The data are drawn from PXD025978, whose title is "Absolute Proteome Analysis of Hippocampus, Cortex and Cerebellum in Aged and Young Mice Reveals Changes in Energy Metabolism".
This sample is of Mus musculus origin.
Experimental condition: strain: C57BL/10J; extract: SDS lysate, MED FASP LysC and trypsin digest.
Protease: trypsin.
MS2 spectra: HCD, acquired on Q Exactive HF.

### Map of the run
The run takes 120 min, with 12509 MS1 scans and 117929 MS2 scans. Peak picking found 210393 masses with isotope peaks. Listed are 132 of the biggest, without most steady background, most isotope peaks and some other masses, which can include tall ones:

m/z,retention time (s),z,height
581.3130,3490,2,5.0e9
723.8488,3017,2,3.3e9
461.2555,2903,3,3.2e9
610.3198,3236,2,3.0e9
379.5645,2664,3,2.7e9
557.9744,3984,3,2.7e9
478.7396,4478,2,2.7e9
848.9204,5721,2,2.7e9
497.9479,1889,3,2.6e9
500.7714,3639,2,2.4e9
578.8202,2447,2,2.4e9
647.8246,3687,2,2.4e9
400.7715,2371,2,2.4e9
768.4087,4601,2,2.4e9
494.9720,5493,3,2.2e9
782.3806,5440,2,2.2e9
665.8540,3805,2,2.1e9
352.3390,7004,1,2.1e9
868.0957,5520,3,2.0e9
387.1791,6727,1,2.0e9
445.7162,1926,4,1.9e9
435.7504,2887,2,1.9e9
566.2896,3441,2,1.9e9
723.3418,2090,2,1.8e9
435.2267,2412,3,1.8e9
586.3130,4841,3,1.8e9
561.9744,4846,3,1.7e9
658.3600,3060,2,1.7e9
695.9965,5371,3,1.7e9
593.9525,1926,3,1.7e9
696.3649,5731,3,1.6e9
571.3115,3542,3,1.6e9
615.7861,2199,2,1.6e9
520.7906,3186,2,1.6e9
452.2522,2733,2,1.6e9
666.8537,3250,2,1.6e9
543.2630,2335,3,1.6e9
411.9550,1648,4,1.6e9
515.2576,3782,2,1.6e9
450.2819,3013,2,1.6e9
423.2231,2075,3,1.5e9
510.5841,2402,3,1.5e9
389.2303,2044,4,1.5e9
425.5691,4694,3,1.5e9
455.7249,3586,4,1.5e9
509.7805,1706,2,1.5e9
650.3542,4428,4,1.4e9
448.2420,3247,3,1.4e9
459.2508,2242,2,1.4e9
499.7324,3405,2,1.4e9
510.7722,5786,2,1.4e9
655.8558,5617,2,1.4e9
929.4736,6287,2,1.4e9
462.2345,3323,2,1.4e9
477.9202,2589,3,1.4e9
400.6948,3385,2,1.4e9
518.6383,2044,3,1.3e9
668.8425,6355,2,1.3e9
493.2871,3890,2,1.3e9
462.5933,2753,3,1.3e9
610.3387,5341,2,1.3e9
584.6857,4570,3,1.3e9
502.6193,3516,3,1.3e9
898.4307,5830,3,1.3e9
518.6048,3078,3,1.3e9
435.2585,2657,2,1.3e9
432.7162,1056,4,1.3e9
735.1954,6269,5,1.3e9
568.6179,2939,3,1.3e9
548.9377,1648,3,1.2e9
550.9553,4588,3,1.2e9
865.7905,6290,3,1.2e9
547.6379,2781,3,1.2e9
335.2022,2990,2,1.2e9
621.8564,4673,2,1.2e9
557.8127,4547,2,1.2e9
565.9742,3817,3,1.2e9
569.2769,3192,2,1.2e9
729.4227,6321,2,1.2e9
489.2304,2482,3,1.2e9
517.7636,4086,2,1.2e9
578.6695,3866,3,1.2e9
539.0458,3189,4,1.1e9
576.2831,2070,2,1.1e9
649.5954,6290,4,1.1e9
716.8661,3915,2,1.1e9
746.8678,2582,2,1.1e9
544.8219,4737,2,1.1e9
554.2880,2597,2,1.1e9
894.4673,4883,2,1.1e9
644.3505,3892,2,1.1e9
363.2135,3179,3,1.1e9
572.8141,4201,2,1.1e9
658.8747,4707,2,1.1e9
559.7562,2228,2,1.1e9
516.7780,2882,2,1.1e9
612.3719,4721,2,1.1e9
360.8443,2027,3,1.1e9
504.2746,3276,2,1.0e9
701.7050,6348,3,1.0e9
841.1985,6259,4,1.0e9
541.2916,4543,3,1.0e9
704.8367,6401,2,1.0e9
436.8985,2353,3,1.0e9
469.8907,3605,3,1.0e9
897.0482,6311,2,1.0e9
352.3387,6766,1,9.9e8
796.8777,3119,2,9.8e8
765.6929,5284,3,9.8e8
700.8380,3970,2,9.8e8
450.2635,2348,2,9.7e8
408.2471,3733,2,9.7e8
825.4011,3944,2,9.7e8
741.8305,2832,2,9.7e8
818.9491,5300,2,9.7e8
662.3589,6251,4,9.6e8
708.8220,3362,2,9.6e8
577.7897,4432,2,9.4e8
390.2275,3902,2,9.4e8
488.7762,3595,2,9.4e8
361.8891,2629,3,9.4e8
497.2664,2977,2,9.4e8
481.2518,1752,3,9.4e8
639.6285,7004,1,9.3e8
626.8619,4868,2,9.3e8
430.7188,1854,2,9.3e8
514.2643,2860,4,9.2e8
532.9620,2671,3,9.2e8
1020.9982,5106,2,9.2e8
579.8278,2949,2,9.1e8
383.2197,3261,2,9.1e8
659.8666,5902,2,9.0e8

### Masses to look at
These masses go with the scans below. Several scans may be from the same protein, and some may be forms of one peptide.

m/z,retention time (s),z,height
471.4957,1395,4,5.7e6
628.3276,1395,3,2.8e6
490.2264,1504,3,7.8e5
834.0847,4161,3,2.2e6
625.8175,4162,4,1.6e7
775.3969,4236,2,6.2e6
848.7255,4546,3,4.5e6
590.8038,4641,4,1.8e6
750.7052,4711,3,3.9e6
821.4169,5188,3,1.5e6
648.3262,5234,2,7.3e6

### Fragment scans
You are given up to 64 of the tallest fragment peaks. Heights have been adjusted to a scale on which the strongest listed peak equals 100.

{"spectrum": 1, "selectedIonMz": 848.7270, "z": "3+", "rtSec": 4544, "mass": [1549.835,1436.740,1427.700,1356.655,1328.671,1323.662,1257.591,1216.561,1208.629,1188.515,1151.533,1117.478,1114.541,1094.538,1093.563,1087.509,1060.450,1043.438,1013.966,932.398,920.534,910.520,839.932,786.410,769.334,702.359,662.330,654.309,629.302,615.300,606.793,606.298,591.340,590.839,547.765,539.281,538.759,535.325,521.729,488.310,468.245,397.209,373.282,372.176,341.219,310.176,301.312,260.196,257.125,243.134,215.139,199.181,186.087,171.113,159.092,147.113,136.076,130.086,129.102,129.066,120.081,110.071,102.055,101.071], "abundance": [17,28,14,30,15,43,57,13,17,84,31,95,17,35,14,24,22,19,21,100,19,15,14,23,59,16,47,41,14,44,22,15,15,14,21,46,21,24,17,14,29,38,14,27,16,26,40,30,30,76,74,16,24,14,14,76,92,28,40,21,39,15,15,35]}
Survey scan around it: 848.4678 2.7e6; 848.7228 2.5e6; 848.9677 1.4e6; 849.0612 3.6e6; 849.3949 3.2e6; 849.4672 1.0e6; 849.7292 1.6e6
Ranked matches: {"LEEFFARNSYVAGQYDDAASYK": "99%"}
From: Glucose-6-phosphate 1-dehydrogenase X (G6pdx, Q00612)
Peaks accounted for: y1 = 147.113; y2 = 310.176; y3 = 397.209; y4 = 468.245; y5 = 539.281; y6 = 654.309; y7 = 769.334; y8 = 932.398; y9 = 1060.450; y10 = 1117.478; y11 = 1188.515; y20(2+) = 1151.533; b2 = 243.134; b3 = 372.176; b9(2+) = 547.765; b10 = 1257.591; b10(2+) = 629.302; b11 = 1356.655; b12 = 1427.700; y1-H2O = 129.102; y1-NH3 = 130.086; y9-NH3 = 1043.438; y9-H2O(2+) = 521.729; b9-H2O(2+) = 538.759; a2 = 215.139; a11 = 1328.671; internal AG = 129.066; internal VA = 171.113; internal GQ = 186.087; internal AGQ = 257.125; Q immonium = 101.071; E immonium = 102.055; F immonium = 120.081; Y immonium = 136.076
Likely also present: LLSSDRNPPIDDLIK (2+, m/z 848.47): y2 = 260.196; y3 = 373.282; y4 = 488.310; b7 = 786.410; y8 = 910.520; b11 = 1208.629; b13 = 1436.740

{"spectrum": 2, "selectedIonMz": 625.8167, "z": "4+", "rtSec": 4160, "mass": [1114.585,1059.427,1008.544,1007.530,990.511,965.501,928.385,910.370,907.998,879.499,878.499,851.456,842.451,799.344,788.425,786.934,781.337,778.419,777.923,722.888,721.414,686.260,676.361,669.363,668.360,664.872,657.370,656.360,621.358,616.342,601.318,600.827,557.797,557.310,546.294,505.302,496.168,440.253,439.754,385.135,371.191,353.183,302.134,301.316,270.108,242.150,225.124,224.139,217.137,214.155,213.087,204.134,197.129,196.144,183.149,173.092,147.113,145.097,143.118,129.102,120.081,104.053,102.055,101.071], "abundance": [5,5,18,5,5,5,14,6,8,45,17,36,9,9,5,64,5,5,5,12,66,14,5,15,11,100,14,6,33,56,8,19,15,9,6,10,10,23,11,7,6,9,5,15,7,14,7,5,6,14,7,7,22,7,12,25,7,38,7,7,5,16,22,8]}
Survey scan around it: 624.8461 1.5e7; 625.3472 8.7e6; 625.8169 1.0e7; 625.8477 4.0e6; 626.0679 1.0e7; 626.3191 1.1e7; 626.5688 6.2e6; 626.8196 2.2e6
Ranked matches: {"TAEDGPDLEMLSGQERVALANRK": "99%"}
From: Peptidyl-prolyl cis-trans isomerase FKBP8 (Fkbp8, O35465)
Peaks accounted for: y1 = 147.113; y11(2+) = 621.358; y12(2+) = 664.872; y13(2+) = 721.414; y14(2+) = 786.934; y15(2+) = 851.456; y16(2+) = 907.998; y18(3+) = 676.361; b2 = 173.092; b3 = 302.134; b7 = 686.260; b8 = 799.344; b9 = 928.385; b10 = 1059.427; y1-H2O = 129.102; y12-NH3(2+) = 656.360; y14-H2O(2+) = 777.923; y14-NH3(2+) = 778.419; y15-H2O(2+) = 842.451; b8-H2O = 781.337; b9-H2O = 910.370; a2 = 145.097; internal PD = 213.087; internal DGP = 270.108; internal DGPD = 385.135; Q immonium = 101.071; E immonium = 102.055; M immonium = 104.053

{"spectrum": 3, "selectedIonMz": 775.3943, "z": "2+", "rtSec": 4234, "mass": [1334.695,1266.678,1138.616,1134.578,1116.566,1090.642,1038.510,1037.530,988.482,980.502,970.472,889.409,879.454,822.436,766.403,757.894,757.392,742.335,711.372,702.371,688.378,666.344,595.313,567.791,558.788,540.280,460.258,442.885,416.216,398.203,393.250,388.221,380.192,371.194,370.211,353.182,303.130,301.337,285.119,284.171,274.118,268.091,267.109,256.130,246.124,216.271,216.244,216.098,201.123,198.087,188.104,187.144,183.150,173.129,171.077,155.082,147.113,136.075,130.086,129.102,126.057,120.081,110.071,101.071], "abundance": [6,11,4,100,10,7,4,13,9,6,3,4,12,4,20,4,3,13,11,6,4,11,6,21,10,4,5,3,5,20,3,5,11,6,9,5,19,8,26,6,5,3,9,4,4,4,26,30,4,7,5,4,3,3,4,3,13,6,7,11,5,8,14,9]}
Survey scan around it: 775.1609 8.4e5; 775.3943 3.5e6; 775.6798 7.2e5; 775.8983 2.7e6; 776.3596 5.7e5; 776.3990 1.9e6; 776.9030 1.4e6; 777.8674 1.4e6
Ranked matches: {"QSSLPGTGGVASDFVK": "99%"}
From: Serine/threonine-protein kinase WNK2 (Wnk2, Q3UH66)
Peaks accounted for: y1 = 147.113; y3 = 393.250; y5 = 595.313; y6 = 666.344; y8 = 822.436; y9 = 879.454; y10 = 980.502; y11 = 1037.530; y12 = 1134.578; y12(2+) = 567.791; y14 = 1334.695; y15(2+) = 711.372; b2 = 216.098; b3 = 303.130; b4 = 416.216; y1-H2O = 129.102; y1-NH3 = 130.086; y12-H2O = 1116.566; y12-H2O(2+) = 558.788; y15-H2O(2+) = 702.371; b2-H2O = 198.087; b3-H2O = 285.119; b4-H2O = 398.203; a1 = 101.071; a2 = 188.104; a4 = 388.221; internal PG = 155.082; internal SL-CO = 173.129; internal SL = 201.123; internal PGT = 256.130; F immonium = 120.081

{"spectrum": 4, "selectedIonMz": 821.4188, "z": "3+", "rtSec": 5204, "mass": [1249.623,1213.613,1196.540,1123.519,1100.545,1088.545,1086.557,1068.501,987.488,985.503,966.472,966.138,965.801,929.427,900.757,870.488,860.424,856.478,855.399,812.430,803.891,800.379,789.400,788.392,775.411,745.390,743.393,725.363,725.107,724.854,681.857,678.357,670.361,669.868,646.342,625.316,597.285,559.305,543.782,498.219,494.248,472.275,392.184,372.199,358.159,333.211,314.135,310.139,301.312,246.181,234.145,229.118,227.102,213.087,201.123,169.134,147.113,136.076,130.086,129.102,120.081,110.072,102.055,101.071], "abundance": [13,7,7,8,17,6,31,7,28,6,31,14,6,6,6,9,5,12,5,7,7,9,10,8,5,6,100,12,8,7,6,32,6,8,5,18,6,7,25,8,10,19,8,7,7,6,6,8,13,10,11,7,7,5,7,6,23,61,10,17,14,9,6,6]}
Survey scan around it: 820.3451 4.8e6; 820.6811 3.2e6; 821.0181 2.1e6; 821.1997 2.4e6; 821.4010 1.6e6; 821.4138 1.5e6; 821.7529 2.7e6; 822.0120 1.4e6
Ranked matches: {"SLRYSAPPDVYLDEIPSSPEVK": "99%"}
From: Serine/threonine-protein kinase WNK2 (Wnk2, Q3UH66)
Peaks accounted for: y1 = 147.113; y2 = 246.181; y4 = 472.275; y5 = 559.305; y6 = 646.342; y7 = 743.393; y7(2+) = 372.199; y8 = 856.478; y10 = 1100.545; b2 = 201.123; b6 = 678.357; b7 = 775.411; b9 = 987.488; b9(2+) = 494.248; b10 = 1086.557; b10(2+) = 543.782; b11 = 1249.623; b11(2+) = 625.316; b12(2+) = 681.857; b14(2+) = 803.891; b15(2+) = 860.424; y1-H2O = 129.102; y1-NH3 = 130.086; internal PD = 213.087; internal PE = 227.102; internal LD = 229.118; internal PPD = 310.139; internal SPE = 314.135; internal LDE = 358.159; internal YLD = 392.184; internal PSSPE = 498.219; internal PSSPEV = 597.285; E immonium = 102.055; Y immonium = 136.076

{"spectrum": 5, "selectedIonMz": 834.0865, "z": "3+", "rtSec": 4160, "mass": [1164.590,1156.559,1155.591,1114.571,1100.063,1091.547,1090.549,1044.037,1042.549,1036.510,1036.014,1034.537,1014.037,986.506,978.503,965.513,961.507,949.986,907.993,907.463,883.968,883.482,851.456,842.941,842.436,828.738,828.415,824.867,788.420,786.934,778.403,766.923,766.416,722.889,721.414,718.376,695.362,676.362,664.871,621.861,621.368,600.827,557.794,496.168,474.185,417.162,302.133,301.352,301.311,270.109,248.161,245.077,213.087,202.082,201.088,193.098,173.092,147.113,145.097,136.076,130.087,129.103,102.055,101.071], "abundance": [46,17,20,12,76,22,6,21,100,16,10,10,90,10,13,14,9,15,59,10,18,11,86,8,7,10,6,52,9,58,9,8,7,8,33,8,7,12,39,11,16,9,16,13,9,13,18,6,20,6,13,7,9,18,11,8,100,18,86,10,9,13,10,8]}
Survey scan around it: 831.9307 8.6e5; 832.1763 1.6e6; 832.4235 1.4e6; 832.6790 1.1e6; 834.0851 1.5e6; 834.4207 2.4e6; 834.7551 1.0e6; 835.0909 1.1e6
Same neutral mass as scan 2, at another charge and at about the same time. Recurring here: scan 2's b2, b3, y1, y12(2+), y13(2+), y14(2+), y15(2+) and y16(2+).
Ranked matches: {"TAEDGPDLEMLSGQERVALANRK": "99%"}
From: Peptidyl-prolyl cis-trans isomerase FKBP8 (Fkbp8, O35465)
Peaks accounted for: y1 = 147.113; y12(2+) = 664.871; y13(2+) = 721.414; y14(2+) = 786.934; y15(2+) = 851.456; y16(2+) = 907.993; y17(2+) = 965.513; y18(2+) = 1014.037; y19(2+) = 1042.549; y20(2+) = 1100.063; y21(2+) = 1164.590; b2 = 173.092; b3 = 302.133; b4 = 417.162; b5 = 474.185; y1-H2O = 129.103; y1-NH3 = 130.087; y15-NH3(2+) = 842.941; y20-NH3(2+) = 1091.547; a2 = 145.097; precursor-NH3(3+) = 828.415; internal AE = 201.088; internal PD = 213.087; internal ED = 245.077; internal DGP = 270.109; Q immonium = 101.071; E immonium = 102.055

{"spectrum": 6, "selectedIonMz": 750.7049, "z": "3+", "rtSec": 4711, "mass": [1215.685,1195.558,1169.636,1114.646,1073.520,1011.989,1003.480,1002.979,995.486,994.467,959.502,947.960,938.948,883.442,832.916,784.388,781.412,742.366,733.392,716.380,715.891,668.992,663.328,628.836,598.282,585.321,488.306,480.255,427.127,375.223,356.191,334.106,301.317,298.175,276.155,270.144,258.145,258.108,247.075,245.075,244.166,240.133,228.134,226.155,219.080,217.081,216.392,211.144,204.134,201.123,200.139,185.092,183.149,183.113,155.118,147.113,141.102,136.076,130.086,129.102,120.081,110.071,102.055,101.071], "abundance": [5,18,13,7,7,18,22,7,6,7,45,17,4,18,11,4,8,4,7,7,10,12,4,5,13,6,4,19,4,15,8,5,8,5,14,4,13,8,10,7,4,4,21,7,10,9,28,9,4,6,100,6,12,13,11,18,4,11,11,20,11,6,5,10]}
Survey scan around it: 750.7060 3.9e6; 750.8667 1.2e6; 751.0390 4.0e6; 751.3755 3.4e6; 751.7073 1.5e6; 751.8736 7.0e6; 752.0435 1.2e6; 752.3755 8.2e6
Ranked matches: {"NIQETCMSQTGWNRIIVEK": "99%"}
From: Glucose-6-phosphate 1-dehydrogenase X (G6pdx, Q00612)
Peaks accounted for: y1 = 147.113; y2 = 276.155; y3 = 375.223; y4 = 488.306; y9 = 1114.646; y10 = 1215.685; y12(2+) = 715.891; y13(2+) = 781.412; y14(2+) = 832.916; y15(2+) = 883.442; y16(2+) = 947.960; y17(2+) = 1011.989; b2 = 228.134; b3 = 356.191; y1-H2O = 129.102; y1-NH3 = 130.086; y2-H2O = 258.145; y16-H2O(2+) = 938.948; y17-H2O(2+) = 1002.979; y17-NH3(2+) = 1003.480; a2 = 200.139; internal MS = 219.080; internal QE = 258.108; internal ETC = 334.106; Q immonium = 101.071; E immonium = 102.055

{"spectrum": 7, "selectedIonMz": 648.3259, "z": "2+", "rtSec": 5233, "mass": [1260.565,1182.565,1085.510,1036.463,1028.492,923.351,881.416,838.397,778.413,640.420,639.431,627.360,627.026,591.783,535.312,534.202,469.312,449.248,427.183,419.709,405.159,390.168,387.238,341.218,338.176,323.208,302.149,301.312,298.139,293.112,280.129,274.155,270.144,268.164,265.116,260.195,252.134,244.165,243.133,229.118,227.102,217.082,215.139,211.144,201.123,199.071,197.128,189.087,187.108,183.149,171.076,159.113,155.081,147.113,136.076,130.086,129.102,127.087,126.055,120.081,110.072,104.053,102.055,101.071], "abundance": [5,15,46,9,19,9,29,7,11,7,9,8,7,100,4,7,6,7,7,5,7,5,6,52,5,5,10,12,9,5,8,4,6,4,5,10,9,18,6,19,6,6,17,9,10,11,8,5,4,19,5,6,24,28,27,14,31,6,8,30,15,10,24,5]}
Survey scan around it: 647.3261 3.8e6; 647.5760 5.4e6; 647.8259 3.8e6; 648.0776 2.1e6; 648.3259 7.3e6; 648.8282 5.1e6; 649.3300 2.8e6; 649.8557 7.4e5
Ranked matches: {"IPGFCEGGFQIK": "99%"}
From: Serine incorporator 3 (Serinc3, Q9QZI9)
Peaks accounted for: y1 = 147.113; y2 = 260.195; y7 = 778.413; y8 = 881.416; y9 = 1028.492; y10 = 1085.510; y11 = 1182.565; y11(2+) = 591.783; b2 = 211.144; b3 = 268.164; b10 = 1036.463; y1-H2O = 129.102; y1-NH3 = 130.086; a2 = 183.149; internal PG-CO = 127.087; internal PG = 155.081; internal PGF = 302.149; internal PGFC = 405.159; internal PGFCE = 534.202; Q immonium = 101.071; E immonium = 102.055; F immonium = 120.081

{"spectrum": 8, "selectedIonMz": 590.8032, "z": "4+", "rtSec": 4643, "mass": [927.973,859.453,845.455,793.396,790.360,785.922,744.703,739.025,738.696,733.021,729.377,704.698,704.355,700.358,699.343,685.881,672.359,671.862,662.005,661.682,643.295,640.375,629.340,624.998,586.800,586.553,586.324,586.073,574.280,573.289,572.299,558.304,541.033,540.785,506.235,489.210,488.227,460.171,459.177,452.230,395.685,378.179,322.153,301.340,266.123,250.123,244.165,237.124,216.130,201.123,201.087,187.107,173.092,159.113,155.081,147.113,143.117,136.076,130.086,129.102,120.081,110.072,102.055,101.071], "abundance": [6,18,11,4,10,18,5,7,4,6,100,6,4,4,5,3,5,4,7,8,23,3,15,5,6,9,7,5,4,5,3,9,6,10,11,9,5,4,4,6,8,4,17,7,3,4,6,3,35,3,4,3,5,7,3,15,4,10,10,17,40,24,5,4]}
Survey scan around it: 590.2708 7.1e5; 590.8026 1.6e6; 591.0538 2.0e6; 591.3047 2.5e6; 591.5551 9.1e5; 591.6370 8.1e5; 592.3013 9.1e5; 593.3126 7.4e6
Ranked matches: {"AEVRLQFRDVAGDIFHQQCK": "99%"}
From: Glucose-6-phosphate 1-dehydrogenase X (G6pdx, Q00612)
Peaks accounted for: y1 = 147.113; y2 = 250.123; y3 = 378.179; y4 = 506.235; y5 = 643.295; y5(2+) = 322.153; y6 = 790.360; y6(2+) = 395.685; y7(2+) = 452.230; y18(4+) = 540.785; b2 = 201.087; b9(2+) = 558.304; b12(2+) = 671.862; b13(2+) = 729.377; b14(2+) = 785.922; b15(2+) = 859.453; b16(2+) = 927.973; b17(3+) = 661.682; b18(3+) = 704.355; b19(3+) = 738.696; y1-H2O = 129.102; y1-NH3 = 130.086; y4-H2O = 488.227; y4-NH3 = 489.210; a2 = 173.092; precursor-NH3(4+) = 586.553; internal HQ = 266.123; Q immonium = 101.071; E immonium = 102.055; H immonium = 110.072; F immonium = 120.081; y18(4+) M+1 = 541.033; precursor-NH3(4+) M+1 = 586.800; b12(2+) M+1 = 672.359; b19(3+) M+1 = 739.025

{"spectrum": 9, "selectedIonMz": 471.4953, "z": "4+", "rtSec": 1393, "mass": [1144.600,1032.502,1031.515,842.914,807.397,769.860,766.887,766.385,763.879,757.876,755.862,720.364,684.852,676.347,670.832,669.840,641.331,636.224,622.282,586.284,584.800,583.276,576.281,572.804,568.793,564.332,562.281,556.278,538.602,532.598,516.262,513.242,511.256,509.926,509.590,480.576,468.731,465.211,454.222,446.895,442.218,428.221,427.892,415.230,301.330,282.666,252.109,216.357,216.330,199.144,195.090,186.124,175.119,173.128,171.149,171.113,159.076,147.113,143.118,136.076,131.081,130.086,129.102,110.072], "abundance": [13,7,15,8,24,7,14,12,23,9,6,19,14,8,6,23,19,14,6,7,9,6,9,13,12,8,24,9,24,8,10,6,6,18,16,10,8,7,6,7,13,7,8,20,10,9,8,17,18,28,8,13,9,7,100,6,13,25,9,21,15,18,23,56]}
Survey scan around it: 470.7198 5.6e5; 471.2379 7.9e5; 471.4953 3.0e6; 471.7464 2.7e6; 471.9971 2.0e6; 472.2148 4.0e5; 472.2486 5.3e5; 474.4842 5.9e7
Ranked matches: {"VVASSTGHLSDSSRGPPTK": "99%"}
From: Serine/threonine-protein kinase WNK2 (Wnk2, Q3UH66)
Peaks accounted for: y1 = 147.113; y8(2+) = 415.230; y10 = 1031.515; y10(2+) = 516.262; y11 = 1144.600; y11(2+) = 572.804; y12(2+) = 641.331; y12(3+) = 427.892; y13(2+) = 669.840; y13(3+) = 446.895; y14(2+) = 720.364; y14(3+) = 480.576; y15(2+) = 763.879; y15(3+) = 509.590; y16(2+) = 807.397; y16(3+) = 538.602; y17(2+) = 842.914; y17(3+) = 562.281; b2 = 199.144; y1-H2O = 129.102; y1-NH3 = 130.086; a2 = 171.149; internal AS-CO = 131.081; internal VA-CO = 143.118; internal AS = 159.076; internal VA = 171.113; H immonium = 110.072; y15(3+) M+1 = 509.926

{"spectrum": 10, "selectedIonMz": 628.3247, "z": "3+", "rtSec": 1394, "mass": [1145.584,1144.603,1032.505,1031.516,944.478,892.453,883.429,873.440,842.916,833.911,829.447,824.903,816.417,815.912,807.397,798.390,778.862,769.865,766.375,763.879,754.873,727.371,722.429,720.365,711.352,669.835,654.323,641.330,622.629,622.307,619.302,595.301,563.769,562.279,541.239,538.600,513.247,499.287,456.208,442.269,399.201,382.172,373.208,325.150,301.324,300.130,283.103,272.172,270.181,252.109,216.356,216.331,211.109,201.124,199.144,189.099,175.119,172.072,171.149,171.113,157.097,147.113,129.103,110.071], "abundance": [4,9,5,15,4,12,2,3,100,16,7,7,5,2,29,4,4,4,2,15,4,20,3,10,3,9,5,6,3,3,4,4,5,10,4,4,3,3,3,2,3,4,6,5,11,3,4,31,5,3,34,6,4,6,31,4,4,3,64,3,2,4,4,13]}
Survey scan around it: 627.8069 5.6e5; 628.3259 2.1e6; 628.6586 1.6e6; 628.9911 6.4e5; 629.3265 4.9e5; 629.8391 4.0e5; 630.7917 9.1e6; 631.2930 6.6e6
The same neutral mass as scan 9, in a different charge state and at about the same time. Shared peaks include scan 9's y11, y12(2+), y13(2+), y14(2+), y15(2+), y16(2+), y16(3+) and y17(2+).
Ranked matches: {"VVASSTGHLSDSSRGPPTK": "99%"}
From: Serine/threonine-protein kinase WNK2 (Wnk2, Q3UH66)
Peaks accounted for: y1 = 147.113; y4 = 442.269; y5 = 499.287; y8 = 829.447; y9 = 944.478; y10 = 1031.516; y11 = 1144.603; y12(2+) = 641.330; y13(2+) = 669.835; y14(2+) = 720.365; y15(2+) = 763.879; y16(2+) = 807.397; y16(3+) = 538.600; y17(2+) = 842.916; y18(2+) = 892.453; y18(3+) = 595.301; b2 = 199.144; b3 = 270.181; y1-H2O = 129.103; y14-H2O(2+) = 711.352; y15-H2O(2+) = 754.873; y16-H2O(2+) = 798.390; y17-H2O(2+) = 833.911; b12-H2O(2+) = 562.279; a2 = 171.149; internal VA = 171.113; internal LS = 201.124; H immonium = 110.071

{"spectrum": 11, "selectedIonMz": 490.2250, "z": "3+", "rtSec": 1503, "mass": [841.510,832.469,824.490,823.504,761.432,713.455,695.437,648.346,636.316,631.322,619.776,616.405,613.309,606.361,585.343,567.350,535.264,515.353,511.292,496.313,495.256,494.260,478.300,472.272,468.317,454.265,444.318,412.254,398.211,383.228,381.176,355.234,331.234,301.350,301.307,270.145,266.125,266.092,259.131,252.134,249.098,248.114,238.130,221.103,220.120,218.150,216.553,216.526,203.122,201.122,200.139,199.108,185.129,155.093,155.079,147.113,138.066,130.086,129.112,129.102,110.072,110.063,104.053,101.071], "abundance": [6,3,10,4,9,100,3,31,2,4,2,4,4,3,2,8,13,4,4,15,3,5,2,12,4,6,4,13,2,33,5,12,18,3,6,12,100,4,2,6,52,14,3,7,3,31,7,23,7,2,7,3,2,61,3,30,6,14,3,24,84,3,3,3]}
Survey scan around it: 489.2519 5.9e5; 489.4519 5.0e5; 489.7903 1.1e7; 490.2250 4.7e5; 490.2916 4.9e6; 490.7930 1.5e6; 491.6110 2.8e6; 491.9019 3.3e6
Ranked matches: {"MVECQLETHNHK": "90%"}
From: Serine/threonine-protein kinase WNK2 (Wnk2, Q3UH66)
Peaks accounted for: y1 = 147.113; y3 = 398.211; y4 = 535.264; y5 = 636.316; y10(2+) = 619.776; y1-H2O = 129.102; y1-NH3 = 130.086; a2 = 203.122; Q immonium = 101.071; M immonium = 104.053; H immonium = 110.072

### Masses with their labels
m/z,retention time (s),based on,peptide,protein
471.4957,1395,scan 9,VVASSTGHLSDSSRGPPTK,Wnk2
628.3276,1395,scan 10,VVASSTGHLSDSSRGPPTK,Wnk2
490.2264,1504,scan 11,MVECQLETHNHK,Wnk2
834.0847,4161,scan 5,TAEDGPDLEMLSGQERVALANRK,Fkbp8
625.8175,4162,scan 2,TAEDGPDLEMLSGQERVALANRK,Fkbp8
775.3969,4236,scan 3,QSSLPGTGGVASDFVK,Wnk2
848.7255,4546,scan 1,LEEFFARNSYVAGQYDDAASYK,G6pdx
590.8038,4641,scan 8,AEVRLQFRDVAGDIFHQQCK,G6pdx
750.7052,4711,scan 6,NIQETCMSQTGWNRIIVEK,G6pdx
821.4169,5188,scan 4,SLRYSAPPDVYLDEIPSSPEVK,Wnk2
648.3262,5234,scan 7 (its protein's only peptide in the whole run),IPGFCEGGFQIK,Serinc3 (rests on one peptide)

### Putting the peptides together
- Scans 1, 6 and 8: 3 peptides of Glucose-6-phosphate 1-dehydrogenase X (G6pdx, Q00612). These scans cover residues 98-119, 153-171 and 367-386 of its 515 residues.
- Scans 3, 4, 9, 10 and 11: 4 peptides of Serine/threonine-protein kinase WNK2 (Wnk2, Q3UH66). These scans cover residues 1149-1160, 1709-1730, 1768-1783 and 1914-1932 of its 2149 residues.